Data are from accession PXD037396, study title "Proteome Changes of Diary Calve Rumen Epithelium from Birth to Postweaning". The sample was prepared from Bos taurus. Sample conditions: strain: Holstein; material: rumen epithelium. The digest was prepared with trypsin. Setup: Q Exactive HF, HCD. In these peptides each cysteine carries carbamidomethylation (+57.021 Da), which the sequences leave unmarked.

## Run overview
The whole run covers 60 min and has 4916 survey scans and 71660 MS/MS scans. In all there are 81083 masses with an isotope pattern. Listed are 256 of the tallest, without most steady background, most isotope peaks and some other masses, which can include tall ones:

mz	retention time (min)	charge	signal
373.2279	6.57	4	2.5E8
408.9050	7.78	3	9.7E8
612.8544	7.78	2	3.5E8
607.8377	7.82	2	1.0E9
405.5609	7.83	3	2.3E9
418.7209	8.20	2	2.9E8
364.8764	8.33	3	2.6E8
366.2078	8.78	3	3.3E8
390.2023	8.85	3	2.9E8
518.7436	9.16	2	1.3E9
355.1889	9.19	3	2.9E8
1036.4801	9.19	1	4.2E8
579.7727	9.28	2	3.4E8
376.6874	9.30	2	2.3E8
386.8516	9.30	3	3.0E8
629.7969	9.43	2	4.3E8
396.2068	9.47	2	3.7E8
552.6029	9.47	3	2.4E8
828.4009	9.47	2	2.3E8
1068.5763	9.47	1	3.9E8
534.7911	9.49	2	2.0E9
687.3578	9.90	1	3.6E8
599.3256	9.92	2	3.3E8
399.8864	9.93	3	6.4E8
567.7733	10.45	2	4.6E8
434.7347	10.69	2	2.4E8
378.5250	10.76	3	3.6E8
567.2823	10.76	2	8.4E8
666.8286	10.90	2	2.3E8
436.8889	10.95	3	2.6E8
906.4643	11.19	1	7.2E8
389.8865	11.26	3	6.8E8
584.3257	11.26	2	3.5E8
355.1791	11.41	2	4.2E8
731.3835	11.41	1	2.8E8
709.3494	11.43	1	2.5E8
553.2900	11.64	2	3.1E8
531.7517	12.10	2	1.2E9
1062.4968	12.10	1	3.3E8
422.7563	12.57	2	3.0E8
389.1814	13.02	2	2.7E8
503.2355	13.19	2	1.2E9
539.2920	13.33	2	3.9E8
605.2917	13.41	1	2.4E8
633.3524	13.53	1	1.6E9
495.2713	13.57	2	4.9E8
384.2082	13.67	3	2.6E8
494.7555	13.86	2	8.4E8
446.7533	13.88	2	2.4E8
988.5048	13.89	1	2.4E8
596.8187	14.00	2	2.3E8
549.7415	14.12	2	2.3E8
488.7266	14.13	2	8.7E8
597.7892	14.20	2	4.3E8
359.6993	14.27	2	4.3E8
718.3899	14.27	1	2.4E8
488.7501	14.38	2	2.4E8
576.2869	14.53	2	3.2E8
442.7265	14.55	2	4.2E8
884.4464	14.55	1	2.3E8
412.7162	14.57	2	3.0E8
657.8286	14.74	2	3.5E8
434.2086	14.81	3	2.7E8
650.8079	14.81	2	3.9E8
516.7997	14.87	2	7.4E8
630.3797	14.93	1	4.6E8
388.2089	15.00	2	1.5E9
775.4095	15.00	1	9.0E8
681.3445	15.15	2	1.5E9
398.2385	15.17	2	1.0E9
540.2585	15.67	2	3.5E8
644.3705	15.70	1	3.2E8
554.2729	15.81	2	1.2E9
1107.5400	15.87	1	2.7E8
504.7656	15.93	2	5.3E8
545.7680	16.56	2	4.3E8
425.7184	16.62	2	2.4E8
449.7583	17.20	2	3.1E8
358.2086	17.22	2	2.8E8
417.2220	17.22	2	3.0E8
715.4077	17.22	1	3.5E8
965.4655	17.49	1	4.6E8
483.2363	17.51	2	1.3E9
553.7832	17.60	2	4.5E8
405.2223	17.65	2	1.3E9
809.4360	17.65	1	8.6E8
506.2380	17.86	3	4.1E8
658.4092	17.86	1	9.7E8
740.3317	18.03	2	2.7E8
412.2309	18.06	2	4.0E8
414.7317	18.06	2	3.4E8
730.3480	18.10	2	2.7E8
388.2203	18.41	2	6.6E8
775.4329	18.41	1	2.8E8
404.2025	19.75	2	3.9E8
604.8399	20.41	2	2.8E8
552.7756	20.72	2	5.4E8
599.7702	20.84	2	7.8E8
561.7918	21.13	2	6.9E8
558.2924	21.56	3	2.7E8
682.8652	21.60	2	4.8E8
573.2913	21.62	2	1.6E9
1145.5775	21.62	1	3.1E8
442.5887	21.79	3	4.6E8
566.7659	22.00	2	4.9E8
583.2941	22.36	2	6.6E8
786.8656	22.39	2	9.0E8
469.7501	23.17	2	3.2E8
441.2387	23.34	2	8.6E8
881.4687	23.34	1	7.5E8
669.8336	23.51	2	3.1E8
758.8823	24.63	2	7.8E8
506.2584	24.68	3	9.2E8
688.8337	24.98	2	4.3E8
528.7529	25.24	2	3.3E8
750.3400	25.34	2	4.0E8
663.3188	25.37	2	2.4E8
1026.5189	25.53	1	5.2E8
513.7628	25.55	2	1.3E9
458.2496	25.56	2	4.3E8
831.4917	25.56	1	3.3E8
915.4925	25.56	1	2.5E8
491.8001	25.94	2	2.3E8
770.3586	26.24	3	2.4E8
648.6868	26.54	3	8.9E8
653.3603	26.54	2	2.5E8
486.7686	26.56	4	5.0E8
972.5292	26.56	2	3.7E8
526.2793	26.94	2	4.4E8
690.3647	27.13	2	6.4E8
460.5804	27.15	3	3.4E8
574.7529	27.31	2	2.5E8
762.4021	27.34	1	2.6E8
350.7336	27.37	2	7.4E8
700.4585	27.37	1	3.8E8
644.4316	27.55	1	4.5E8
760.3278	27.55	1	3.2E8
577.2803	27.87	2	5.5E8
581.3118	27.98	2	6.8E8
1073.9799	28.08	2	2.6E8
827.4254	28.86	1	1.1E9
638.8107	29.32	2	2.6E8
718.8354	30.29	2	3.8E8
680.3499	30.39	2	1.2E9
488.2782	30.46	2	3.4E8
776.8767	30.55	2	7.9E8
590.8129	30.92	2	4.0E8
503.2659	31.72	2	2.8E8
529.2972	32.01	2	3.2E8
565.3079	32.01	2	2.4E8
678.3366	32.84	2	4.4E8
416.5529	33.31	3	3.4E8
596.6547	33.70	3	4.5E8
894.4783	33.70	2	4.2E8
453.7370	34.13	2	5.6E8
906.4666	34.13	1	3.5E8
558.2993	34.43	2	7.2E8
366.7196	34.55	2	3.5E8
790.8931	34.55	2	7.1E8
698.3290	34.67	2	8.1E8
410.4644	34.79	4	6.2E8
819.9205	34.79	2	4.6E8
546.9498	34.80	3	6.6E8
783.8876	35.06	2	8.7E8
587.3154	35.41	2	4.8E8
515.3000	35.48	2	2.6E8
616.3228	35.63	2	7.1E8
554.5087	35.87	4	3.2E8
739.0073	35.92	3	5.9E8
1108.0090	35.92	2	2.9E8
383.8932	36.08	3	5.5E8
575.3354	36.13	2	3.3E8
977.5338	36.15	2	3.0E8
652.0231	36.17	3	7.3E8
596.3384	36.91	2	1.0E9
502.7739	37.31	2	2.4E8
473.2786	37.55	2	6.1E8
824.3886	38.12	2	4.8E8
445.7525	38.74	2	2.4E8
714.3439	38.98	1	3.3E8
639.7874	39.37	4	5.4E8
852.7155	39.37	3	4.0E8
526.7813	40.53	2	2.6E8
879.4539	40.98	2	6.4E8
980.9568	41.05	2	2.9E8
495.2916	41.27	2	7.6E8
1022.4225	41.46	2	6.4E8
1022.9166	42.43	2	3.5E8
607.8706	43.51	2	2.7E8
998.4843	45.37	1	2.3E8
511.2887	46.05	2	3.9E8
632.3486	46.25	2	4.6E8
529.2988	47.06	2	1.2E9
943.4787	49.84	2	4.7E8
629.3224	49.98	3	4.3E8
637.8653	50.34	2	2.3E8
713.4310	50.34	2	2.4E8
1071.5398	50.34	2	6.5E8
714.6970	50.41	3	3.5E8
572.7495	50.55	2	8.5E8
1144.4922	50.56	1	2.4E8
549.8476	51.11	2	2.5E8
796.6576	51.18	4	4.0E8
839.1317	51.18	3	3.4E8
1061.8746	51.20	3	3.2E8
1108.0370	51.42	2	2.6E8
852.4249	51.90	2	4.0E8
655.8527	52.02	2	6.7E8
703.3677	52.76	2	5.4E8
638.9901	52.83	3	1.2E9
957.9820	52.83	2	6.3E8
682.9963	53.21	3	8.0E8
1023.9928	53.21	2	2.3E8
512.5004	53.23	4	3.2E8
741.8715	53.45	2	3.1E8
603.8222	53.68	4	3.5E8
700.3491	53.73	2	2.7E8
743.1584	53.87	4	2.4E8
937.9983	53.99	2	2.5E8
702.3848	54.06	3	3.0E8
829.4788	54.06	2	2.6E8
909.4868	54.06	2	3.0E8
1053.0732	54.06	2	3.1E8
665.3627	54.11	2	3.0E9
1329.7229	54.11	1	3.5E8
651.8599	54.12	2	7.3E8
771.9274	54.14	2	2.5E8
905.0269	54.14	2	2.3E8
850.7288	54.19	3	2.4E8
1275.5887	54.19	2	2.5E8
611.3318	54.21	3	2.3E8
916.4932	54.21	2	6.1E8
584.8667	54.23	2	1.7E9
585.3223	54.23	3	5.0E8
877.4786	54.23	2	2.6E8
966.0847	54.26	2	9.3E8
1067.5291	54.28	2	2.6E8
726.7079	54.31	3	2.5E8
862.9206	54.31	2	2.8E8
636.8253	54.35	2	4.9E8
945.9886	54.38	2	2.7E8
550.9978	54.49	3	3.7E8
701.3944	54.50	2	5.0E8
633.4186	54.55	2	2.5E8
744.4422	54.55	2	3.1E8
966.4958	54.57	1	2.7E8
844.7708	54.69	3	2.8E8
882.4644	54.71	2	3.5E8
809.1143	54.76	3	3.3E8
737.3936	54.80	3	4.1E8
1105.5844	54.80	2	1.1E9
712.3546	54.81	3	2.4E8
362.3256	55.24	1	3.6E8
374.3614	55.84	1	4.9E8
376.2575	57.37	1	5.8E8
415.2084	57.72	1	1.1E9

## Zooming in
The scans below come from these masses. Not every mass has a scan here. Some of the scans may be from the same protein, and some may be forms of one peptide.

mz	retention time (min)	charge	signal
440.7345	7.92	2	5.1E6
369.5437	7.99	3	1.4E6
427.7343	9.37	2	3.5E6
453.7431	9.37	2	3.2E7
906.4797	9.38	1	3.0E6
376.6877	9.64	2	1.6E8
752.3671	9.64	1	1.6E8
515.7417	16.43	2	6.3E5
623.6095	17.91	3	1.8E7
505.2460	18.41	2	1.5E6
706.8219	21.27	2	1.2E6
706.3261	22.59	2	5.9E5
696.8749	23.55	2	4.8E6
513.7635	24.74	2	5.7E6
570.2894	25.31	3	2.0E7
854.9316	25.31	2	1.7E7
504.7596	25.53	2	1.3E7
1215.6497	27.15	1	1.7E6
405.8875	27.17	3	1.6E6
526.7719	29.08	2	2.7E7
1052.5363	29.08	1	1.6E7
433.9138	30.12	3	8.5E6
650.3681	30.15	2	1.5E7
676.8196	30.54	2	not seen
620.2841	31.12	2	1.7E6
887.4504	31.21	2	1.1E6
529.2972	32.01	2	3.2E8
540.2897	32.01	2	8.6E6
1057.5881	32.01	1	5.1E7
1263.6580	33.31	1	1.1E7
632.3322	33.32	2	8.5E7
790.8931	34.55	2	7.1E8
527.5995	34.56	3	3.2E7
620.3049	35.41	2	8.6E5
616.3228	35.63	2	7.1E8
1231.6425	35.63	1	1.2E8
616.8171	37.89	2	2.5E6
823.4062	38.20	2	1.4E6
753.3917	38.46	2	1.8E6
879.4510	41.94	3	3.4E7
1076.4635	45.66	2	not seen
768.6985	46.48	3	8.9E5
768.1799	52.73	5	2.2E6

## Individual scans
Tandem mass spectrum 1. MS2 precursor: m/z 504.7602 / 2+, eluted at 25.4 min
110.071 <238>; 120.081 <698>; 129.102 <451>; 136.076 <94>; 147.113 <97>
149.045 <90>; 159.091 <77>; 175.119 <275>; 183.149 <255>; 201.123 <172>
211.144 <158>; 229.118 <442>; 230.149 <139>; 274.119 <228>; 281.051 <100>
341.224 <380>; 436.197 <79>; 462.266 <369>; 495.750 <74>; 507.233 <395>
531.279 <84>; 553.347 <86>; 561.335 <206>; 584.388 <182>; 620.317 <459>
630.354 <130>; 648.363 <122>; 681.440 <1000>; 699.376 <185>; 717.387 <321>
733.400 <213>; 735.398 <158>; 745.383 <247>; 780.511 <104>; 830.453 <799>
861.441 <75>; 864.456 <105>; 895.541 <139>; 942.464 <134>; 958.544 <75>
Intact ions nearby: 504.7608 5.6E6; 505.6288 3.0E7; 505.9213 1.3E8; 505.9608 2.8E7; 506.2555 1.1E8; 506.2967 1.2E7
Candidates, best first:
1. SGFSS(-h2o)VSLSR: unlikely, 35%
2. SGFS(-h2o)SVSLSR: unlikely, 30%
3. S(-h2o)GFSSVSLSR: unlikely, 20%
4. something unlisted: unlikely, 15%
The fragments leave the site open.
Annotated peaks (top candidate):
120.08  Imm-F
175.12  y1+
274.12  b3-H2O+
462.27  y4+
495.75  parent-H2O++
561.34  y5+
630.35  y6+
699.38  y7-H2O+
717.39  y7+
864.46  y8+

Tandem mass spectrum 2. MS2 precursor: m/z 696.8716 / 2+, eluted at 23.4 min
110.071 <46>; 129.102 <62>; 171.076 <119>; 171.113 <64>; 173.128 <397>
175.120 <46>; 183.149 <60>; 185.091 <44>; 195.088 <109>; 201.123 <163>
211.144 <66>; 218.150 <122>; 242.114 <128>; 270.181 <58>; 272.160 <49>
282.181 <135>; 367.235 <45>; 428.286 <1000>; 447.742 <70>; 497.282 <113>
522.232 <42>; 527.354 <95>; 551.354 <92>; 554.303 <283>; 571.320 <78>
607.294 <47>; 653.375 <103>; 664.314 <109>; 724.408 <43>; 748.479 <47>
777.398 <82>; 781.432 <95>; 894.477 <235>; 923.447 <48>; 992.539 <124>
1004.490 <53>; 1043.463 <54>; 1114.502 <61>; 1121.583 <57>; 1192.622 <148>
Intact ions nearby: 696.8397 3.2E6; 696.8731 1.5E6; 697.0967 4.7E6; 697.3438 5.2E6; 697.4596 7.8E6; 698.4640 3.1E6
Candidates, best first:
1. TVAEN(deam)EFVNLKK: likely, 75%
2. TVAENEFVN(deam)LKK: unlikely, 5%
3. something unlisted: unlikely, 20%
The fragments leave the site open.
Annotated peaks (top candidate):
129.10  y1-H2O+
173.13  a2+
201.12  b2+
272.16  b3+
992.54  y8+
1121.58  y9+
1192.62  y10+

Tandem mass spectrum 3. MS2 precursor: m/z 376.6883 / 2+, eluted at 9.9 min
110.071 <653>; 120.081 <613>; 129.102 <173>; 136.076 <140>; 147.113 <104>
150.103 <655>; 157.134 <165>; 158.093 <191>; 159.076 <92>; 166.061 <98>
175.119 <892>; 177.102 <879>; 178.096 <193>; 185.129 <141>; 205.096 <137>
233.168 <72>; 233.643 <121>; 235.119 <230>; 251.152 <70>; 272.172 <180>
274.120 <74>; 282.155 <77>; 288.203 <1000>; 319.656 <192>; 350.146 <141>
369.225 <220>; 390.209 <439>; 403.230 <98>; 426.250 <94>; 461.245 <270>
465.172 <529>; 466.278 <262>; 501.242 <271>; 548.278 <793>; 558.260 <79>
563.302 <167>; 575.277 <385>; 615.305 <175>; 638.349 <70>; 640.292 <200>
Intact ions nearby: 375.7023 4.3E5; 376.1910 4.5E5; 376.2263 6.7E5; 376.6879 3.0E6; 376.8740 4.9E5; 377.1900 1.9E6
Candidates, best first:
1. GFSAGSAR: confident, 99%
Annotated peaks:
120.08  Imm-F
158.09  y1-NH3+
175.12  y1+
177.10  a2+
205.10  b2+
274.12  b3-H2O+
390.21  y4+
461.25  y5+
548.28  y6+

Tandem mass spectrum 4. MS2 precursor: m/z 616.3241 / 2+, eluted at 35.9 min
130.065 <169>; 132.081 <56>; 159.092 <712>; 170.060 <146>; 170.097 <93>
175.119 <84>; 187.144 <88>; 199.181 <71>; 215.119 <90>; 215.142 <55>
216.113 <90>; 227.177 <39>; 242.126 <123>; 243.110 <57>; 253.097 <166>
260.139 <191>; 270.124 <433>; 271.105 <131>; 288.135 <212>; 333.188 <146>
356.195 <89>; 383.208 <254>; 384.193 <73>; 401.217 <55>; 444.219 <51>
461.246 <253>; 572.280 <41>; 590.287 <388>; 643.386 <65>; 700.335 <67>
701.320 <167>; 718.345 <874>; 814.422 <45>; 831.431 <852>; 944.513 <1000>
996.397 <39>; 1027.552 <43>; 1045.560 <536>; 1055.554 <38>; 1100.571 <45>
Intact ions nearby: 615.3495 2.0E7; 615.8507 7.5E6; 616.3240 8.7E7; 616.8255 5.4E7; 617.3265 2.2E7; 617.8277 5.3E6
Candidates, best first:
1. WTLLQEQGTR: confident, 99%
Annotated peaks:
159.09  Imm-W
175.12  y1+
199.18  internal-LL-CO
227.18  internal-LL
260.14  a2+
270.12  b2-H2O+
288.14  b2+
333.19  y3+
383.21  b3-H2O+
401.22  b3+
444.22  y4-NH3+
461.25  y4+
572.28  y5-H2O+
590.29  y5+
700.34  y6-H2O+
701.32  y6-NH3+
718.35  y6+
831.43  y7+
944.51  y8+
1027.55  y9-H2O+
1045.56  y9+

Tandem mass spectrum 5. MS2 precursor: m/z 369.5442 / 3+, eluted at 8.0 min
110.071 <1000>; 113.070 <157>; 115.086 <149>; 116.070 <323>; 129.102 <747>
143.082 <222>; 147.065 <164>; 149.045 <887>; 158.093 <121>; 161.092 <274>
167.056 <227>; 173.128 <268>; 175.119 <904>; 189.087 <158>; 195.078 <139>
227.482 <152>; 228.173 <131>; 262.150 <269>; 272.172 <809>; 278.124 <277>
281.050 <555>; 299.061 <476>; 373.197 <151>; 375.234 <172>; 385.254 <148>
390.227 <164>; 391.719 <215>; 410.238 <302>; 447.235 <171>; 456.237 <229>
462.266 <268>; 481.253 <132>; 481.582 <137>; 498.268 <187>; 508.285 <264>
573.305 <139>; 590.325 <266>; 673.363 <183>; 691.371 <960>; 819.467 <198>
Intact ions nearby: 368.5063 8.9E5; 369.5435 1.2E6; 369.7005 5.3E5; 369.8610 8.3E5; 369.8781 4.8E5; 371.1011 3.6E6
Candidates, best first:
1. STVKTQSISR: confident, 99%
Annotated peaks:
158.09  y1-NH3+
161.09  a2+
175.12  y1+
189.09  b2+
262.15  y2+
375.23  y3+
410.24  y7++
462.27  y4+
590.33  y5+
673.36  y6-H2O+
691.37  y6+
819.47  y7+

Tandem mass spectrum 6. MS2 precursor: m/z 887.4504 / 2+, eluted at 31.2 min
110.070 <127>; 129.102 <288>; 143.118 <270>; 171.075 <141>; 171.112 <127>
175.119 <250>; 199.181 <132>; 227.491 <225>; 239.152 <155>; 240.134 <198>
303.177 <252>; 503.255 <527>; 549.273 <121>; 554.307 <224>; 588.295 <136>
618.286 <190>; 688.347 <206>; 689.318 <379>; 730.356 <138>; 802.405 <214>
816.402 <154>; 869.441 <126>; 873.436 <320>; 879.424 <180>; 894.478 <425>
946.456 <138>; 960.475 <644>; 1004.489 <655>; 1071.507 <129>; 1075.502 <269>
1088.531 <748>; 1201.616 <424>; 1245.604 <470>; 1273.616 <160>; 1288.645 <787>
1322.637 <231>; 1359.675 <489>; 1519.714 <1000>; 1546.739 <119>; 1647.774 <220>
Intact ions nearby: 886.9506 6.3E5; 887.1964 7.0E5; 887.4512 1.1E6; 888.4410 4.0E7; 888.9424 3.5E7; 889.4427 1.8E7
Candidates, best first:
1. KQCATLQAAIADAEQR: probable, 90%
Annotated peaks:
175.12  y1+
239.15  b2-H2O+
240.13  b2-NH3+
303.18  y2+
503.26  y4+
618.29  y5+
689.32  y6+
802.41  y7+
873.44  y8+

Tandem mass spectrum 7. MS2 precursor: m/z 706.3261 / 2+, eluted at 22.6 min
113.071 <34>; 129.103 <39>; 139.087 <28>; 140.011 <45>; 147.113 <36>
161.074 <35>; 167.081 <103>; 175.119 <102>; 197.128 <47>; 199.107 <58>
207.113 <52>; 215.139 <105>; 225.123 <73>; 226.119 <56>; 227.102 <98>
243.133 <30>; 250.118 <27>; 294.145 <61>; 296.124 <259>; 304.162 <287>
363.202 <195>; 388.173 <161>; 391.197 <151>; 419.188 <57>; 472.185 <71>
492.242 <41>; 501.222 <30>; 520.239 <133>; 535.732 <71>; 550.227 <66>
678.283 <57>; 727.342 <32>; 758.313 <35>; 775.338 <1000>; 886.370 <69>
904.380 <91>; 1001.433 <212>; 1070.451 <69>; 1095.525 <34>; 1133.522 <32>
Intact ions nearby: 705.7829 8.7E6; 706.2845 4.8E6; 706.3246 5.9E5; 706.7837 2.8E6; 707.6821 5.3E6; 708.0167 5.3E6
Candidates, best first:
1. GMQDTVEDFKNK: possible, 60%
2. something unlisted: possible, 40%
Annotated peaks:
129.10  y1-H2O+
147.11  y1+
161.07  a2+
1095.53  y9+

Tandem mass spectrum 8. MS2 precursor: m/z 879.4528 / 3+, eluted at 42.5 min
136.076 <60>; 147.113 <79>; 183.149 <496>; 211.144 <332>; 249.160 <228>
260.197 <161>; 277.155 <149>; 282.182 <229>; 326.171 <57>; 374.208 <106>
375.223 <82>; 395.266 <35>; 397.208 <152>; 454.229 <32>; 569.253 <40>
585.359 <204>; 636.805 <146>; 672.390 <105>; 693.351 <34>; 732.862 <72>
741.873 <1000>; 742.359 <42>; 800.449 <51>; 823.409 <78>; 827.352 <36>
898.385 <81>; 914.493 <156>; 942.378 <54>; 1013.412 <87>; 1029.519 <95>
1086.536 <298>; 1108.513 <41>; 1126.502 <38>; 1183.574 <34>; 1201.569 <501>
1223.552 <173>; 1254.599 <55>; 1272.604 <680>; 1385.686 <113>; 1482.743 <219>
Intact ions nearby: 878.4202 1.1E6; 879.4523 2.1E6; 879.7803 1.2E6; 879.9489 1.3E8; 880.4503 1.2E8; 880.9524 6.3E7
Candidates, best first:
1. VFLDCFCKIAAGIKNNSNGHQLK picked at isotope +2: possible, 50%
2. VFLDCFCKIAAGIKNNSN(deam)GHQLK picked at isotope +1: unlikely, 5%
3. something unlisted: possible, 45%
Either deamidation, or the instrument picked a heavier isotope.
Annotated peaks (top candidate):
147.11  y1+
260.20  y2+
942.38  b7+
1183.57  b9+
1254.60  b10+

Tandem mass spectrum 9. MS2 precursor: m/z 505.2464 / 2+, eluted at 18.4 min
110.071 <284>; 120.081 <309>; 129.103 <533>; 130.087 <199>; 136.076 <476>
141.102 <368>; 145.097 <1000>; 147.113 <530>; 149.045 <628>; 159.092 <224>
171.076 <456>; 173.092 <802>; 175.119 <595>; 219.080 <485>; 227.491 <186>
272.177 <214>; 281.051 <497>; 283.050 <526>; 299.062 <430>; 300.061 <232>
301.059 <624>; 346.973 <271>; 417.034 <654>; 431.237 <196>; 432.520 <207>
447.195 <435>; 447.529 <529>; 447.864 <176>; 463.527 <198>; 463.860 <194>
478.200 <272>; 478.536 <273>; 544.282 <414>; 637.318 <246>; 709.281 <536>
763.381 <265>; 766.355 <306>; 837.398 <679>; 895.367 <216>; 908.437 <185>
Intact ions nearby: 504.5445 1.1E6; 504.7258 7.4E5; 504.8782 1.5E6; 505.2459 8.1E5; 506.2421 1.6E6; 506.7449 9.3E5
Candidates, best first:
1. TAAEN(deam)EFVK: probable, 95%
Annotated peaks:
120.08  Imm-F
129.10  y1-H2O+
130.09  y1-NH3+
145.10  a2+
147.11  y1+
173.09  b2+
637.32  y5+
766.36  y6+
837.40  y7+
908.44  y8+

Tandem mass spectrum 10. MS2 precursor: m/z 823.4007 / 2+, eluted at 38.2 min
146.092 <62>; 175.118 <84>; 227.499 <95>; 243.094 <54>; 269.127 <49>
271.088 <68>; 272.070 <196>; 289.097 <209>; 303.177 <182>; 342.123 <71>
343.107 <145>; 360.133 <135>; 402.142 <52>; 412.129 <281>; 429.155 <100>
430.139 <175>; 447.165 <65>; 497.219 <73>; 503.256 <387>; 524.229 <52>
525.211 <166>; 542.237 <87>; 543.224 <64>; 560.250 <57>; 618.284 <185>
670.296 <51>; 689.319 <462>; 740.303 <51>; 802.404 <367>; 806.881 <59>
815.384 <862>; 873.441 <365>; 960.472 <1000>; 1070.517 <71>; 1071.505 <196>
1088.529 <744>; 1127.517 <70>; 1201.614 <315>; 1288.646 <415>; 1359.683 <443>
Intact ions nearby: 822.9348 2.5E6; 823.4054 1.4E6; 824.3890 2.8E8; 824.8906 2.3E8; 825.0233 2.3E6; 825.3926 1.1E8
Against scan 6, the neutral mass is about 128.10 Da lighter. The peaks in common include scan 6's y1+, y2+, y4+, y5+, y6+, y7+ and y8+.
Candidates, best first:
1. QCATLQAAIADAEQR: confident, 99%
Annotated peaks:
175.12  y1+
271.09  b2-H2O+
272.07  b2-NH3+
289.10  b2+
303.18  y2+
342.12  b3-H2O+
343.11  b3-NH3+
360.13  b3+
503.26  y4+
618.28  y5+
689.32  y6+
802.40  y7+
873.44  y8+

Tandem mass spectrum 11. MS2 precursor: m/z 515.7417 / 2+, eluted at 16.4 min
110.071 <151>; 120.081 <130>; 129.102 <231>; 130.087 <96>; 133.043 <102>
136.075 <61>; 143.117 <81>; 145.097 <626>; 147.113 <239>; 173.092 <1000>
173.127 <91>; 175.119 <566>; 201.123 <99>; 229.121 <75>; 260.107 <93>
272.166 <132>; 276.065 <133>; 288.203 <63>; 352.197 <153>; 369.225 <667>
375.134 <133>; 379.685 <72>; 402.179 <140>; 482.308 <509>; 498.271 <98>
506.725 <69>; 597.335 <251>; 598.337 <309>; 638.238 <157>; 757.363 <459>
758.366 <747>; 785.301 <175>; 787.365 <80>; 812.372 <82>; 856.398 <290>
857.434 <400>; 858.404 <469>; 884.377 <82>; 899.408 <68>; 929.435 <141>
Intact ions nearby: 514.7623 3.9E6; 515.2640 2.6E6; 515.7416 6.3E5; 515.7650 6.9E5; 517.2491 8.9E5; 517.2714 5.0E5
Relative to scan 9, this peptide measures about 20.99 Da heavier. Shared peaks include that scan's b2+ and y1+. Shifted by that mass: scan 9's y7+ to 858.40, y8+ to 929.44.
Candidates, best first:
1. TAAENEFVK with a sodium ion in place of a proton (+21.982 Da); the site is not settled: probable, 90%
Annotated peaks:
120.08  Imm-F
129.10  y1-H2O+
130.09  y1-NH3+
145.10  a2+
147.11  y1+
173.09  b2+
638.24  b6+
785.30  b7+
787.37  y6+
858.40  y7+
884.38  b8+
929.44  y8+

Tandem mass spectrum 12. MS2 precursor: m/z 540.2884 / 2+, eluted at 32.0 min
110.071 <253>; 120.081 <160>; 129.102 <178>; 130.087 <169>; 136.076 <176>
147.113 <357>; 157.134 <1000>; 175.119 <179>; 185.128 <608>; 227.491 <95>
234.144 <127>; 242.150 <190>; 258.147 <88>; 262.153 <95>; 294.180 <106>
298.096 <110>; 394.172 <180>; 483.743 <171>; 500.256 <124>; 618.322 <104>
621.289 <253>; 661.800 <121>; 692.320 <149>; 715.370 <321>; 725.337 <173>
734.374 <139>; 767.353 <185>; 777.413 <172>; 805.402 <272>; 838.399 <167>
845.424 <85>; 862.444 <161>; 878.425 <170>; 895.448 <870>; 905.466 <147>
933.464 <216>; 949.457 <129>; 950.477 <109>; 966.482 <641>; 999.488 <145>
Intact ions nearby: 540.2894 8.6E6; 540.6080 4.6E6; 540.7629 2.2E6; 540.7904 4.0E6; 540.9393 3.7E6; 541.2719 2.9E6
Candidates, best first:
1. LAGLEDALQK with a sodium ion in place of a proton (+21.982 Da); the site is not settled: probable, 90%
Annotated peaks:
129.10  y1-H2O+
130.09  y1-NH3+
147.11  y1+
157.13  a2+
185.13  b2+
242.15  b3+
258.15  y2-NH3+
483.74  y9++
621.29  b6+
692.32  b7+
725.34  y6+
777.41  a8+
805.40  b8+
878.43  y8-NH3+
895.45  y8+
905.47  a9+
933.46  b9+
949.46  y9-NH3+
966.48  y9+

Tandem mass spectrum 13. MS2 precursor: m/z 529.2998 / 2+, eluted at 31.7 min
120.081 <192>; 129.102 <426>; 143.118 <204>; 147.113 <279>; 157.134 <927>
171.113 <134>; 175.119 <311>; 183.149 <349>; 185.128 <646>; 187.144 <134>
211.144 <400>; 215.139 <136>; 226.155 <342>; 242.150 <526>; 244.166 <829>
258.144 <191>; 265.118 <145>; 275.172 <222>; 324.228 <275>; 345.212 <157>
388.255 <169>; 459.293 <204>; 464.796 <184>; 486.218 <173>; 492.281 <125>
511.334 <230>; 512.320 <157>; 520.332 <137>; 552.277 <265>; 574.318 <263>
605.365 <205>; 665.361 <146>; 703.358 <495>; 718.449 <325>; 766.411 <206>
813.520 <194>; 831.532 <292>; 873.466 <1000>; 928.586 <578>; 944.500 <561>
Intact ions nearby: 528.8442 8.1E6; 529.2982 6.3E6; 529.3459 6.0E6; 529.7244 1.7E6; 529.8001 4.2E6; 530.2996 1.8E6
Compared with scan 12, this peptide measures about 21.98 Da lighter. The peaks in common include that scan's b2+, b3+ and y1+. Shifted by that mass: scan 12's y6+ to 703.36, y8+ to 873.47, y9+ to 944.50.
Candidates, best first:
1. LAGLEDALQK: confident, 99%
Annotated peaks:
129.10  y1-H2O+
143.12  internal-GL-CO
147.11  y1+
157.13  a2+
171.11  internal-GL
185.13  b2+
242.15  b3+
258.14  y2-NH3+
275.17  y2+
388.26  y3+
459.29  y4+
574.32  y5+
703.36  y6+
873.47  y8+
944.50  y9+
Probable co-eluting peptide: KPLIIFTPK [z=2] - b2+ 226.16, y2+ 244.17, y3+ 345.21, y4+ 492.28, y5+ 605.37, y6+ 718.45, b7+ 813.52, y7+ 831.53, y8+ 928.59

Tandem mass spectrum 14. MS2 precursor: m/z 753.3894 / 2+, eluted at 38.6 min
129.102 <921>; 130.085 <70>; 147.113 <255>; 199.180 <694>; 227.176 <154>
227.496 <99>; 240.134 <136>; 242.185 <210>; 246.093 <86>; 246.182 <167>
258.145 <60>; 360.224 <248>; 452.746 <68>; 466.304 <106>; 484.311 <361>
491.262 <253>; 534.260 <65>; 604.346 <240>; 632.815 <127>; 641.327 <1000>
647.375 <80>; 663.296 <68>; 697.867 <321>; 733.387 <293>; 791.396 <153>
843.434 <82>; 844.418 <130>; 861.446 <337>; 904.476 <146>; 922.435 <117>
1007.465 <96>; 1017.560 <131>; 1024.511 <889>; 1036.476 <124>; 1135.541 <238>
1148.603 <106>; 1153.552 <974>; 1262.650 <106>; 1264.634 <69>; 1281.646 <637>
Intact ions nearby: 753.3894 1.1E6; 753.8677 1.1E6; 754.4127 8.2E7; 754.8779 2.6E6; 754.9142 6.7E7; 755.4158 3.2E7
Candidates, best first:
1. (pyro)-QLKEYQELMNVK: confident, 99%
Annotated peaks:
129.10  y1-H2O+
130.09  y1-NH3+
147.11  y1+
240.13  internal-KE-H2O
242.19  internal-LK
246.18  y2+
258.15  internal-KE
360.22  y3+
491.26  y4+
604.35  y5+
632.82  y10-NH3++
641.33  y10++
697.87  y11++
733.39  y6+
843.43  y7-H2O+
844.42  y7-NH3+
861.45  y7+
1024.51  y8+
1135.54  y9-H2O+
1153.55  y9+
1281.65  y10+

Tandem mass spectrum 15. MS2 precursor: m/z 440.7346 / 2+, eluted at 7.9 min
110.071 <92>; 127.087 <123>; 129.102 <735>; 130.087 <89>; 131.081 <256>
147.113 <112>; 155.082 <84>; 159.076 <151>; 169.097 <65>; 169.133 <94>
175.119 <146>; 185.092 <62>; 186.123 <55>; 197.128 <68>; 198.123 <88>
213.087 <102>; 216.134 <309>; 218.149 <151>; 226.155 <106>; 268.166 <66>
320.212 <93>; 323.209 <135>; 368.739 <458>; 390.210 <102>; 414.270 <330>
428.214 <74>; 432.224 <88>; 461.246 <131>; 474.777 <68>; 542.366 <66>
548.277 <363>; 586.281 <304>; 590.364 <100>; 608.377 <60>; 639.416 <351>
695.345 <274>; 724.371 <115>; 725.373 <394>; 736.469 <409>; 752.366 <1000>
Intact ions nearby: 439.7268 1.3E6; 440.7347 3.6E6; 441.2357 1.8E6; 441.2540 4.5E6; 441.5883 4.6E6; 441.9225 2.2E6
Against scan 3, the neutral mass is about 128.09 Da heavier. The peaks in common include that scan's y1+, y4+ and y5+.
Candidates, best first:
1. KGFSAGSAR: confident, 99%
Annotated peaks:
169.10  b2-NH3+
175.12  y1+
186.12  b2+
390.21  y4+
432.22  parent-NH3++
461.25  y5+
548.28  b6+
695.35  y7+
752.37  y8+

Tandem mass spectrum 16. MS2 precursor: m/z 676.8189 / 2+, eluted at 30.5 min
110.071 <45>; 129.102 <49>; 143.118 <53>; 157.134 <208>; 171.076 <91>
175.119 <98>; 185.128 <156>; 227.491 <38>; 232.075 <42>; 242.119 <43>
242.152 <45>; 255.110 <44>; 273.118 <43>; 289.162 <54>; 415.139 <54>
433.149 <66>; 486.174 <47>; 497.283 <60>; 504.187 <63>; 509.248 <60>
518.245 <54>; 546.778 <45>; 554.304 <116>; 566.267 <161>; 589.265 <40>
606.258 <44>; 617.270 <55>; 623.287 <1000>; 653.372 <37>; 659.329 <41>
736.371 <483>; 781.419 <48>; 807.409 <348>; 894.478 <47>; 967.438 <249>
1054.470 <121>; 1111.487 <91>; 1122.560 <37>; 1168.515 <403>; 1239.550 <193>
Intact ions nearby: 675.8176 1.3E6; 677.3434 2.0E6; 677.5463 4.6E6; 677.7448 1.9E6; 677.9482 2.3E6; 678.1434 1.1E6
Candidates, best first:
1. IAGGSCAIGGGYGGR: confident, 99%
Annotated peaks:
157.13  a2+
175.12  y1+
185.13  b2+
232.08  internal-CA
242.15  b3+
273.12  internal-AGGS
289.16  y3+
509.25  y5+
566.27  y6+
606.26  y7-NH3+
617.27  b7+
623.29  y7+
736.37  y8+
807.41  y9+
967.44  y10+
1054.47  y11+
1111.49  y12+
1168.52  y13+
1239.55  y14+

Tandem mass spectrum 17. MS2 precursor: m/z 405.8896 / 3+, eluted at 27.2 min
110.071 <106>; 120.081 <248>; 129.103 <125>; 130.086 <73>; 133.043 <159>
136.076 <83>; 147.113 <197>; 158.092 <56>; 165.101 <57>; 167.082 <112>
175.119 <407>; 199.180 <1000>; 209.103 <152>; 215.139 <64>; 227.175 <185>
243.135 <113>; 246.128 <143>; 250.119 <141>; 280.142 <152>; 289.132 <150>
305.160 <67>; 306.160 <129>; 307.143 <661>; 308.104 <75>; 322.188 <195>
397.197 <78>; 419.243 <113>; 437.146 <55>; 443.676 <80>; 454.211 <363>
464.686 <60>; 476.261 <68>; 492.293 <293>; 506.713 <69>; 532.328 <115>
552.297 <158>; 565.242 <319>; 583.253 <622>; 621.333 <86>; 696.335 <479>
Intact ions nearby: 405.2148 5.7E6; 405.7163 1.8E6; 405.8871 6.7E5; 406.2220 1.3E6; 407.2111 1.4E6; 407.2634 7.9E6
Candidates, best first:
1. AHALTTEGIFR: confident, 99%
Annotated peaks:
110.07  Imm-H
120.08  Imm-F
158.09  y1-NH3+
175.12  y1+
209.10  b2+
280.14  b3+
305.16  y2-NH3+
322.19  y2+
476.26  b5-H2O+
492.29  y4+
621.33  y5+

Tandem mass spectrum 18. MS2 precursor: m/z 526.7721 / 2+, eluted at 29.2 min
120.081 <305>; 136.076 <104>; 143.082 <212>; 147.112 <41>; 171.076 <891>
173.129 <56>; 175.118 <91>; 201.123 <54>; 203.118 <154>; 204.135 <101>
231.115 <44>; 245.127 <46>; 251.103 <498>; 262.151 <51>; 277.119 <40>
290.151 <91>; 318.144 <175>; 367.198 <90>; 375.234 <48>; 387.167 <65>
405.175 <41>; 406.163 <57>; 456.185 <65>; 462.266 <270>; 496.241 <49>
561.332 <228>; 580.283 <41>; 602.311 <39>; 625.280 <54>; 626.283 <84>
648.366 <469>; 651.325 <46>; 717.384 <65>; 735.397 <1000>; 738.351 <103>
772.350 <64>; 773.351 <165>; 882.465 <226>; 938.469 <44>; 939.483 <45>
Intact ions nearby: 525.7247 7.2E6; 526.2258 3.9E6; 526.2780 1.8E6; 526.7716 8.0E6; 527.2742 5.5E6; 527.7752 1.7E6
Candidates, best first:
1. (+26)-SGFSSVSLSR: probable, 85%
2. something unlisted: unlikely, 15%
Annotated peaks:
120.08  Imm-F
143.08  a2+
171.08  b2+
173.13  internal-SL-CO
175.12  y1+
201.12  internal-SL
245.13  y2-NH3+
262.15  y2+
290.15  a3+
318.14  b3+
375.23  y3+
387.17  b4-H2O+
405.18  b4+
462.27  y4+
561.33  y5+
648.37  y6+
717.38  y7-H2O+
735.40  y7+
882.47  y8+
939.48  y9+

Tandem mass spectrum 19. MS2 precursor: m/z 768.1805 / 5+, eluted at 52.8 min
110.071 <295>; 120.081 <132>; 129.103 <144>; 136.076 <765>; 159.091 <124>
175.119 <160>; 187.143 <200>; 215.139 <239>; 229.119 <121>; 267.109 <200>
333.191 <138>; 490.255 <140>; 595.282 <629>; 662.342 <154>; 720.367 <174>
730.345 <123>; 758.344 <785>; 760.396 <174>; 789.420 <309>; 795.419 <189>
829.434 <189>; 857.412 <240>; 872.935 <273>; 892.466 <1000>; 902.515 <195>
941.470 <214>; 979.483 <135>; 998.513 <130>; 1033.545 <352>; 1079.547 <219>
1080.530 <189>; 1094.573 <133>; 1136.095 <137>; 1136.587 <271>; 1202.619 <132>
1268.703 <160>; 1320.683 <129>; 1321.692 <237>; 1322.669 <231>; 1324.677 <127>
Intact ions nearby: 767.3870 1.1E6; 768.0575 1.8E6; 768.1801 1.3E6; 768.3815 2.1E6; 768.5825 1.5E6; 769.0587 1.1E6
Candidates, best first:
1. HTLDQYVESDYTLLYLHHGLTSDNKPSFSWLR picked at isotope +1: probable, 90%
Annotated peaks:
110.07  Imm-H
120.08  Imm-F
136.08  Imm-Y
159.09  Imm-W
175.12  y1+
187.14  internal-TL-CO
215.14  internal-TL
229.12  internal-LD
595.28  b5+
730.35  a6+
758.34  b6+
795.42  y6+
857.41  b7+
872.94  y15++
892.47  y7+
941.47  y16++
1079.55  y18++
1136.10  y19++
1136.59  y19++ isotope
1324.68  y22++

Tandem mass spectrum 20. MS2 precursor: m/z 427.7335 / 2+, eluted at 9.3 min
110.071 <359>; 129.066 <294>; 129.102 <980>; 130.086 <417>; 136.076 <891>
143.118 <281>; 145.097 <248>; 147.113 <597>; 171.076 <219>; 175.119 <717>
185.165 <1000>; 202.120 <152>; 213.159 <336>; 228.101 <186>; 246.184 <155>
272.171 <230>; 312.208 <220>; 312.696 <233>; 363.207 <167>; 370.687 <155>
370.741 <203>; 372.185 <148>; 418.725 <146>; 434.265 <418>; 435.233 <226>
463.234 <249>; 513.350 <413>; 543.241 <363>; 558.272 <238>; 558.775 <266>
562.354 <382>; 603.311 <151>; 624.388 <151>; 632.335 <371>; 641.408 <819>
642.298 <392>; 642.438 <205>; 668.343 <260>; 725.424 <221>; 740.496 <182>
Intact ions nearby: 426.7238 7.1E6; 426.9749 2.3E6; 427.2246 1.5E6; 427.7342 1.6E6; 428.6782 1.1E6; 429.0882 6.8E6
Candidates, best first:
1. (ac)-SYKSTVK: confident, 99%
Annotated peaks:
129.10  y1-H2O+
130.09  y1-NH3+
136.08  Imm-Y
147.11  y1+
246.18  y2+
363.21  y6++
418.73  parent-H2O++
434.27  y4+
562.35  y5+
725.42  y6+

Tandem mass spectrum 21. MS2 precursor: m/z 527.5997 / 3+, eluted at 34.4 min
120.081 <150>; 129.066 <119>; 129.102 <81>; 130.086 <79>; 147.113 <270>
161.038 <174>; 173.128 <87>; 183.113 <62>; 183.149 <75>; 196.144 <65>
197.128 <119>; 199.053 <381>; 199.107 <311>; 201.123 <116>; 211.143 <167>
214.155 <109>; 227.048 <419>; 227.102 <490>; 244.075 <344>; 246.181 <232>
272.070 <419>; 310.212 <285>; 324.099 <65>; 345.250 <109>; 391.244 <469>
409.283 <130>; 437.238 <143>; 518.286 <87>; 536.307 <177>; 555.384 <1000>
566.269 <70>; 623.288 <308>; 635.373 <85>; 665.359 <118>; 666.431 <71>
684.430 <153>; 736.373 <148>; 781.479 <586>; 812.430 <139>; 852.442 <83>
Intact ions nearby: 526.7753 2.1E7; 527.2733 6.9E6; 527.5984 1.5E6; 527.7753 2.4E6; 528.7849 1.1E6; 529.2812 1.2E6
Candidates, best first:
1. ISIAGGSCVIGGGYGGR: probable, 90%
Annotated peaks:
173.13  a2+
183.11  b2-H2O+
201.12  b2+
566.27  y6+
623.29  y7+
736.37  y8+

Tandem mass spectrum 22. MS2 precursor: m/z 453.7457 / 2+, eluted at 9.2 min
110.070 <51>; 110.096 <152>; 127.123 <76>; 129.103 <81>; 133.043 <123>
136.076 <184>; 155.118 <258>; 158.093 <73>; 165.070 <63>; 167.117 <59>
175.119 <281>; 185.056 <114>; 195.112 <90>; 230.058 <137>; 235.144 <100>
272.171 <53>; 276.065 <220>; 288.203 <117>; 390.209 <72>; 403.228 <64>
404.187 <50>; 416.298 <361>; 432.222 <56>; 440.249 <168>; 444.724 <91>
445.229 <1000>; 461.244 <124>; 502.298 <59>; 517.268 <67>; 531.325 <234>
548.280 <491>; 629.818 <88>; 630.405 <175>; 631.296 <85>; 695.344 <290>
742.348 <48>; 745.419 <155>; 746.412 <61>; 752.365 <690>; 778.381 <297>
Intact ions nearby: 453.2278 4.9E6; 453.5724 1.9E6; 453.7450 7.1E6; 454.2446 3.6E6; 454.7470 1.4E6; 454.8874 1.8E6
Relative to scan 15, the neutral mass is about 26.02 Da heavier. Shared peaks include scan 15's y1+, y4+, y5+, y7+ and y8+.
Candidates, best first:
1. (+26)-KGFSAGSAR: probable, 90%
Annotated peaks:
127.12  a1+
155.12  b1+
158.09  y1-NH3+
175.12  y1+
195.11  b2-NH3+
390.21  y4+
445.23  parent-NH3++
461.24  y5+
517.27  b5+
548.28  y6+
695.34  y7+
752.37  y8+

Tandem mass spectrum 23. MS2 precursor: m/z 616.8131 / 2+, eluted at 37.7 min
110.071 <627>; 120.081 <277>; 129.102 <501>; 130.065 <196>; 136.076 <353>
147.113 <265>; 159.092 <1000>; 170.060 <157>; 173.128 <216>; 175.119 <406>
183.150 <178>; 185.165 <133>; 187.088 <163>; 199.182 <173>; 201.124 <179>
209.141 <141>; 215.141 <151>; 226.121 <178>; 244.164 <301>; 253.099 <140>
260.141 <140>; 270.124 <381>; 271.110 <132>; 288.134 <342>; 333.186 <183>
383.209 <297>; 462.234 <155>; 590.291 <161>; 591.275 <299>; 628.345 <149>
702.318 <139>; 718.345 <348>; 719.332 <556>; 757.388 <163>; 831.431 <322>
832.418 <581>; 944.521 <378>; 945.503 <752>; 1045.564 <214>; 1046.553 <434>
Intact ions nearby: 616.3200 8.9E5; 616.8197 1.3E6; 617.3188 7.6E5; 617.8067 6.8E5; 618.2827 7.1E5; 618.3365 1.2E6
Against scan 4, this peptide measures about 0.98 Da heavier. Shared peaks include that scan's b2+, y1+ and y3+. Moved by the same mass: scan 4's y4+ to 462.23, y5+ to 591.28, y6+ to 719.33, y7+ to 832.42, y8+ to 945.50.
Candidates, best first:
1. WTLLQEQ(deam)GTR: probable, 95%
Annotated peaks:
159.09  Imm-W
175.12  y1+
215.14  internal-TL
260.14  a2+
270.12  b2-H2O+
288.13  b2+
333.19  y3+
383.21  b3-H2O+
462.23  y4+
591.28  y5+
702.32  y6-NH3+
719.33  y6+
832.42  y7+
945.50  y8+
1046.55  y9+

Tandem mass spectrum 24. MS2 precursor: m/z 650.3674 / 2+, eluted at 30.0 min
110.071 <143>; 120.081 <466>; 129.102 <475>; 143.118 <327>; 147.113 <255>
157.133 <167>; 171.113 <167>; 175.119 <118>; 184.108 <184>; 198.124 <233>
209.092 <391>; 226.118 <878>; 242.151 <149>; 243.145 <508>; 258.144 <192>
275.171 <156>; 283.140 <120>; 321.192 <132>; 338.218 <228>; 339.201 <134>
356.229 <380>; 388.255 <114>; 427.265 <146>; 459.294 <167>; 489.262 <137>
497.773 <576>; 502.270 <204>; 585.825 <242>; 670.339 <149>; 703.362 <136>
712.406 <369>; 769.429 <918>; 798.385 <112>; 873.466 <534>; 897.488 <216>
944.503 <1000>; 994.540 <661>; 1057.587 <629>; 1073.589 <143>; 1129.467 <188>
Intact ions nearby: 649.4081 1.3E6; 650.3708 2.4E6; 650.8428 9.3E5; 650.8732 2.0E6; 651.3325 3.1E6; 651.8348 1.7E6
Relative to scan 13, this peptide measures about 242.14 Da heavier. Recurring here: scan 13's y1+, y2+, y3+, y4+, y6+, y8+ and y9+. Moved by the same mass: scan 13's b2+ to 427.27 (b4+ here).
Candidates, best first:
1. NKLAGLEDALQK: confident, 99%
Annotated peaks:
129.10  y1-H2O+
143.12  internal-GL-CO
147.11  y1+
171.11  internal-GL
226.12  b2-NH3+
242.15  internal-LQ
243.15  b2+
258.14  y2-NH3+
275.17  y2+
338.22  b3-H2O+
339.20  b3-NH3+
356.23  b3+
388.26  y3+
427.27  b4+
459.29  y4+
703.36  y6+
873.47  y8+
944.50  y9+
1057.59  y10+
Probable co-eluting peptide: ASFPQGPIGGVNR [z=2] - y1+ 175.12, y5+ 502.27, y7+ 712.41, y8+ 769.43, y9+ 897.49, y10+ 994.54

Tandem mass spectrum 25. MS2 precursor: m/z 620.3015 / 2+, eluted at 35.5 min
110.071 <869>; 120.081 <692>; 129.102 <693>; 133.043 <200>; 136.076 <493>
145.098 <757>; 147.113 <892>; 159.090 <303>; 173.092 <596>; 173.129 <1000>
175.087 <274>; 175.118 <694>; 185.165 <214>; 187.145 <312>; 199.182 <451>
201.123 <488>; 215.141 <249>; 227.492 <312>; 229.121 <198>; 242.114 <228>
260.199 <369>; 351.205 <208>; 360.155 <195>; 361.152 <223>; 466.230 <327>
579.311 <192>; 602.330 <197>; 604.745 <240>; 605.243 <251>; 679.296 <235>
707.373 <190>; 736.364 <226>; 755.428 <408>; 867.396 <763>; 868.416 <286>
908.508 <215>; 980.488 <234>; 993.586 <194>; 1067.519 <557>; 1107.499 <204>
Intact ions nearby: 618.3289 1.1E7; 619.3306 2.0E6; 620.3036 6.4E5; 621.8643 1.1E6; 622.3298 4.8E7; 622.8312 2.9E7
Candidates, best first:
1. TASLCQLDGFK: confident, 99%
Annotated peaks:
120.08  Imm-F
129.10  y1-H2O+
133.04  Imm-C(cam)
145.10  a2+
147.11  y1+
173.09  b2+
242.11  b3-H2O+
351.21  y3+
361.15  internal-SLC
466.23  y4+
579.31  y5+
707.37  y6+
867.40  y7+
980.49  y8+
1067.52  y9+

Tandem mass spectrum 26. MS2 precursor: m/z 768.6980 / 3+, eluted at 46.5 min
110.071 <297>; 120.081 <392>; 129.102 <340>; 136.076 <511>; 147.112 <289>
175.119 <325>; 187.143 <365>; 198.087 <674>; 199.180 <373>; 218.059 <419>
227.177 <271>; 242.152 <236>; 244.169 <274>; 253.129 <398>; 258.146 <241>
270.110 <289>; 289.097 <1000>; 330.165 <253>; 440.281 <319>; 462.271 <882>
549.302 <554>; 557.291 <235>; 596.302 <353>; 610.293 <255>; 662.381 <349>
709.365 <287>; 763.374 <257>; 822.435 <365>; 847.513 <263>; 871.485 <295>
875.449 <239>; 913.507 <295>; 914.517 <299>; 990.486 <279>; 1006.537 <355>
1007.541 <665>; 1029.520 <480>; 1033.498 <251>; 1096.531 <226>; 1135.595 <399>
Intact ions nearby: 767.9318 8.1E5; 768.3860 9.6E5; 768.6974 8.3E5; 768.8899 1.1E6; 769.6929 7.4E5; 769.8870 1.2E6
Candidates, best first:
1. LGRDDVLMELGPSIEEDCQK: possible, 60%
2. something unlisted: possible, 40%
Annotated peaks:
129.10  y1-H2O+
147.11  y1+
258.15  y2-NH3+
1029.52  b9+

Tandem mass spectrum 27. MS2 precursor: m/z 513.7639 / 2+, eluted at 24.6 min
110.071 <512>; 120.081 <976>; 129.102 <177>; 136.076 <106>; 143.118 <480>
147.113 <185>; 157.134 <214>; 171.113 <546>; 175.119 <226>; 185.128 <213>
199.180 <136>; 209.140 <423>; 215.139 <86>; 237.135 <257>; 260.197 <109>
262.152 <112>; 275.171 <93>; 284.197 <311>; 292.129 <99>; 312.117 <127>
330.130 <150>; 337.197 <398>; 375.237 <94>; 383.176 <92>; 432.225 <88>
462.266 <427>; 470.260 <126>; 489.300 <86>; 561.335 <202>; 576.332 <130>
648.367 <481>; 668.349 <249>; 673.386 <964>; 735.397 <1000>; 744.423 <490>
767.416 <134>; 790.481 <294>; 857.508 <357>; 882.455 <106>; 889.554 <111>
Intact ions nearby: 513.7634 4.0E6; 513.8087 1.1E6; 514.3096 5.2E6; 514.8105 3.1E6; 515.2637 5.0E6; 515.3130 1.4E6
Compared with scan 18, the neutral mass is about 26.02 Da lighter. Shared peaks include scan 18's y1+, y2+, y3+, y4+, y5+, y6+ and y7+. Shifted by that mass: that scan's b3+ to 292.13.
Candidates, best first:
1. SGFSSVSLSR: confident, 99%
Annotated peaks:
120.08  Imm-F
175.12  y1+
262.15  y2+
292.13  b3+
375.24  y3+
462.27  y4+
561.34  y5+
648.37  y6+
735.40  y7+
Probable co-eluting peptide: AVIAPSTLAGK [z=2] - y1+ 147.11, b2+ 171.11, y3+ 275.17, b3+ 284.20, y5+ 489.30, y6+ 576.33, y7+ 673.39, y8+ 744.42, y9+ 857.51

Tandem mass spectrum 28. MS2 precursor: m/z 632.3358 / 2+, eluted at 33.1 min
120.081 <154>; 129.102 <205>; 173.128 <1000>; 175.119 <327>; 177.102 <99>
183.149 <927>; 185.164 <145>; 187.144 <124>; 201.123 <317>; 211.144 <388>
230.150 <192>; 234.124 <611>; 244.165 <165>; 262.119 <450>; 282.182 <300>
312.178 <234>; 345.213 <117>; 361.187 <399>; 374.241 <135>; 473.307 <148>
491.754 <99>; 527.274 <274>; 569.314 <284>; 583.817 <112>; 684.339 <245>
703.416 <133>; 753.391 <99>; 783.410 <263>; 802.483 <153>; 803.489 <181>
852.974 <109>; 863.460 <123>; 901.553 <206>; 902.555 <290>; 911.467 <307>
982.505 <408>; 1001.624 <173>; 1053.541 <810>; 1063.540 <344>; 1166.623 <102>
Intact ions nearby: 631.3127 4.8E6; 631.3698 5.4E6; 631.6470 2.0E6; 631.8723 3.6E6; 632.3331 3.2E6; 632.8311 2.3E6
Candidates, best first:
1. TVAENEFVNLK: probable, 90%
Annotated peaks:
120.08  Imm-F
129.10  y1-H2O+
173.13  a2+
201.12  b2+
244.17  a3+
374.24  y3+
473.31  y4+
863.46  y7+
1063.54  y9+
Probable co-eluting peptide: NFVVVMVTKPK [z=2] - b2+ 262.12, b3+ 361.19, y6+ 703.42, y7+ 802.48, y8+ 901.55

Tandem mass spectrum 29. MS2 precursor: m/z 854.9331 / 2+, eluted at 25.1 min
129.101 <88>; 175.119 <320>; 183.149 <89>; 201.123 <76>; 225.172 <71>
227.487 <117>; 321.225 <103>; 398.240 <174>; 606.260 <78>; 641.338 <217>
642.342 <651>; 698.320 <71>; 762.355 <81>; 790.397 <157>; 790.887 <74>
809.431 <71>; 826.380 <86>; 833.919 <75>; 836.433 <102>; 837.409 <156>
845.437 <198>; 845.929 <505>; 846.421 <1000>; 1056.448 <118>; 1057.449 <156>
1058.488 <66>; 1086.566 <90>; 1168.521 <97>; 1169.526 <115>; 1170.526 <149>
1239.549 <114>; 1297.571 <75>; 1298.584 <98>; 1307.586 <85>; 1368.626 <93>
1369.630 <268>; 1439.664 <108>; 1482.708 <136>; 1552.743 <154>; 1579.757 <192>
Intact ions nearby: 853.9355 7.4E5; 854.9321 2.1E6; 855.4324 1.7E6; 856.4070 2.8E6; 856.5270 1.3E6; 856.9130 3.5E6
Compared with scan 16, this peptide measures about 356.23 Da heavier. Shared peaks include scan 16's y1+, y13+ and y14+.
Candidates, best first:
1. RISIAGGSCAIGGGYGGR: probable, 90%
Annotated peaks:
175.12  y1+
606.26  y7-NH3+
845.93  parent-H2O++
846.42  parent-NH3++
1086.57  b11+
1168.52  y13+
1169.53  y13+ isotope
1170.53  y13+ 2nd isotope
1239.55  y14+
1439.66  y16+
1552.74  y17+

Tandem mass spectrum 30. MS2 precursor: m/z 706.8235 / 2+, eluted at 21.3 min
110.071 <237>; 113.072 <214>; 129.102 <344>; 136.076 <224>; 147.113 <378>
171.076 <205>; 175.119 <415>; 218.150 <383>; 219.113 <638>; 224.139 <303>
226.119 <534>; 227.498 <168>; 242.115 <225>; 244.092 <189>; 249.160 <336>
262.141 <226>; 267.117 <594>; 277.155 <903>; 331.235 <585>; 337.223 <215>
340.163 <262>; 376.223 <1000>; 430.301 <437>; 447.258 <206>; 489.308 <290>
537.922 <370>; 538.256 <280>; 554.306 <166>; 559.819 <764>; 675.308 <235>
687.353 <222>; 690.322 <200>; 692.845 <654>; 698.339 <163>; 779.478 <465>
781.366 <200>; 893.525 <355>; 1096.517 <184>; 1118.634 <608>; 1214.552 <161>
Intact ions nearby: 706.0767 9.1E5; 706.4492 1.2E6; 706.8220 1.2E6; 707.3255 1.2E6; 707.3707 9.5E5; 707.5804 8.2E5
Candidates, best first:
1. GMQDTVEDFKN(deam)K: likely, 70%
2. something unlisted: unlikely, 30%
Annotated peaks:
129.10  y1-H2O+
147.11  y1+
262.14  y2+
781.37  y6+
1096.52  y9+

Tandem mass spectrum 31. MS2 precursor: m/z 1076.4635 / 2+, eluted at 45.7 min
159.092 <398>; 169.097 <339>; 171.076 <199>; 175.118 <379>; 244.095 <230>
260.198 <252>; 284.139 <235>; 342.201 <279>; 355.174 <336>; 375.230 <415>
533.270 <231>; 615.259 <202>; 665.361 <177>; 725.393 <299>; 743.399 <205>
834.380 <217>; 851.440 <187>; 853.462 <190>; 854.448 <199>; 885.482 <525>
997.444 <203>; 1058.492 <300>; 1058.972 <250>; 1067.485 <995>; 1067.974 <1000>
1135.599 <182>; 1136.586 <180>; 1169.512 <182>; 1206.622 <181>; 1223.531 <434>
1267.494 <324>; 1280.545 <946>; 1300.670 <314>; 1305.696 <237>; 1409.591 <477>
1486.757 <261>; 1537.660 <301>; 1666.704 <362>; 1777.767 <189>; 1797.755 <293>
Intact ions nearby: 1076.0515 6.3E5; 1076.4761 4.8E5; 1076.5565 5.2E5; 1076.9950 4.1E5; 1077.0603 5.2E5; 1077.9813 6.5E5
Candidates, best first:
1. APWMEQEGPEYWDEQTR: likely, 65%
2. APWMEQEGPEYWDQETR: unlikely, 35%
More than one sequence is compatible with the scan.
Annotated peaks (top candidate):
159.09  Imm-W
169.10  b2+
175.12  y1+
355.17  b3+
533.27  y4+
615.26  b5+
834.38  y6+
997.44  y7+
1223.53  y9+
1280.55  y10+
1409.59  y11+
1537.66  y12+
1666.70  y13+
1797.76  y14+

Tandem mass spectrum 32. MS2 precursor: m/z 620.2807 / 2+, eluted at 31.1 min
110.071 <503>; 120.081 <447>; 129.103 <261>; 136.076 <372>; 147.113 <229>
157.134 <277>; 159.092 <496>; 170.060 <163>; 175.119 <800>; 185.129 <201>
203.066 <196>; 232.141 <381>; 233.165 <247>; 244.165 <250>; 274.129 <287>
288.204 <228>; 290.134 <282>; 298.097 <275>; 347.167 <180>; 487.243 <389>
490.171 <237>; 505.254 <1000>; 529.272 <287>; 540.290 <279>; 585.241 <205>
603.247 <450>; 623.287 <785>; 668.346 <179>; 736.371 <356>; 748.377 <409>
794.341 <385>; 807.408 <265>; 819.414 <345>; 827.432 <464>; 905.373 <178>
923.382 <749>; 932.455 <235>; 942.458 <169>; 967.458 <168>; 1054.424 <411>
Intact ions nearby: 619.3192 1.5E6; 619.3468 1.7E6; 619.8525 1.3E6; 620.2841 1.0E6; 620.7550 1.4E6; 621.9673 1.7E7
Against scan 16, this peptide measures about 113.08 Da lighter. Shared peaks include scan 16's y1+, y7+, y8+ and y9+.
Candidates, best first:
1. AGGSCAIGGGYGGR: probable, 90%
Annotated peaks:
136.08  Imm-Y
175.12  y1+
232.14  y2+
623.29  y7+
736.37  y8+
807.41  y9+

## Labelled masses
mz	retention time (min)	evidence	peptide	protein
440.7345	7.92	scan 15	KGFSAGSAR	KRT6A
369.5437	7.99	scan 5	STVKTQSISR	KRT6A
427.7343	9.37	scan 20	(ac)-SYKSTVK	KRT6A
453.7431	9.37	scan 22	(+26)-KGFSAGSAR	KRT6A
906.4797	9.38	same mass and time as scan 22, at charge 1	(+26)-KGFSAGSAR	KRT6A
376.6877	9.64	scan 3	GFSAGSAR	KRT6A
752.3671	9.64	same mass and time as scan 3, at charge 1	GFSAGSAR	KRT6A
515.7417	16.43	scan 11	TAAENEFVK plus a sodium ion in place of a proton (+21.982 Da), site not determined	a variant or close relative of KRT6A
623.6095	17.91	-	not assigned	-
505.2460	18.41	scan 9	TAAEN(deam)EFVK	a variant or close relative of KRT6A
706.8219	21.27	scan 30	GMQDTVEDFKN(deam)K (uncertain)	KRT6A, if the peptide is right
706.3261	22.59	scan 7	GMQDTVEDFKNK (uncertain)	KRT6A, if the peptide is right
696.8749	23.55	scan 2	TVAEN(deam)EFVNLKK (uncertain)	KRT6A, if the peptide is right
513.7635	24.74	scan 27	SGFSSVSLSR	KRT6A
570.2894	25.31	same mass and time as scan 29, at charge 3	RISIAGGSCAIGGGYGGR	KRT6A
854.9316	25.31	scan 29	RISIAGGSCAIGGGYGGR	KRT6A
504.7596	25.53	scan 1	SGFSS(-h2o)VSLSR (site uncertain)	KRT6A
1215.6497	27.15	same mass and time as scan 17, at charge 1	AHALTTEGIFR	ARHGAP1
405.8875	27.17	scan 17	AHALTTEGIFR	ARHGAP1
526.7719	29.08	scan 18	(+26)-SGFSSVSLSR	KRT6A
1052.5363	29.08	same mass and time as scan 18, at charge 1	(+26)-SGFSSVSLSR	KRT6A
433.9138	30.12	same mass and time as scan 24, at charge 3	NKLAGLEDALQK	a variant or close relative of KRT6A
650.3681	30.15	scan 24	NKLAGLEDALQK	a variant or close relative of KRT6A
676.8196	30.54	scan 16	IAGGSCAIGGGYGGR	KRT6A
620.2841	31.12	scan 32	AGGSCAIGGGYGGR	KRT6A
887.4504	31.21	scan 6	KQCATLQAAIADAEQR	a variant or close relative of KRT6A
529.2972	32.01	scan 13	LAGLEDALQK	a variant or close relative of KRT6A
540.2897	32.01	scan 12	LAGLEDALQK, carrying a sodium ion in place of a proton (+21.982 Da) at an undetermined site	a variant or close relative of KRT6A
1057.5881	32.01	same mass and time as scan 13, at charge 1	LAGLEDALQK	a variant or close relative of KRT6A
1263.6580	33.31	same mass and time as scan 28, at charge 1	TVAENEFVNLK	KRT6A
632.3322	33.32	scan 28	TVAENEFVNLK	KRT6A
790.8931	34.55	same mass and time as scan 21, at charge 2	ISIAGGSCVIGGGYGGR	a variant or close relative of KRT6A
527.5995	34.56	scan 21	ISIAGGSCVIGGGYGGR	a variant or close relative of KRT6A
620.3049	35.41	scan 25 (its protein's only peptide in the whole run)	TASLCQLDGFK	TPRG1L (rests on one peptide)
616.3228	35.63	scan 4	WTLLQEQGTR	a variant or close relative of KRT6A
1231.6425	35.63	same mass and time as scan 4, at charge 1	WTLLQEQGTR	a variant or close relative of KRT6A
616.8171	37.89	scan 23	WTLLQEQ(deam)GTR	a variant or close relative of KRT6A
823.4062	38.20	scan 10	QCATLQAAIADAEQR	a variant or close relative of KRT6A
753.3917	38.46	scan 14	(pyro)-QLKEYQELMNVK	a variant or close relative of KRT6A
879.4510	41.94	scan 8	VFLDCFCKIAAGIKNNSNGHQLK picked at isotope +2 (uncertain)	UBR4, if the peptide is right
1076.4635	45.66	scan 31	APWMEQEGPEYWDEQTR (uncertain)	a variant or close relative of BOLA class I histocompatibility antigen, alpha chain BL3-6 (P13752), if the peptide is right
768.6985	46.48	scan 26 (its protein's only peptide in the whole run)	LGRDDVLMELGPSIEEDCQK (uncertain)	MYD88, if the peptide is right (rests on one peptide)
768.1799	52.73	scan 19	HTLDQYVESDYTLLYLHHGLTSDNKPSFSWLR picked at isotope +1	ARHGAP1

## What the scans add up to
- Scans 1, 3, 4, 5, 6, 9, 10, 11, 12, 13, 14, 15, 16, 18, 20, 21, 22, 23, 24, 27, 28, 29 and 32: 17 peptides of KRT6A protein (KRT6A, A4FV94) or of its close relatives. Scans 2, 7 and 30 may belong here too.
- Scans 17 and 19: 2 peptides of Rho GTPase activating protein 1 (ARHGAP1, A0AAA9SMB1). These scans cover residues 120-151 and 282-292 of its 449 residues.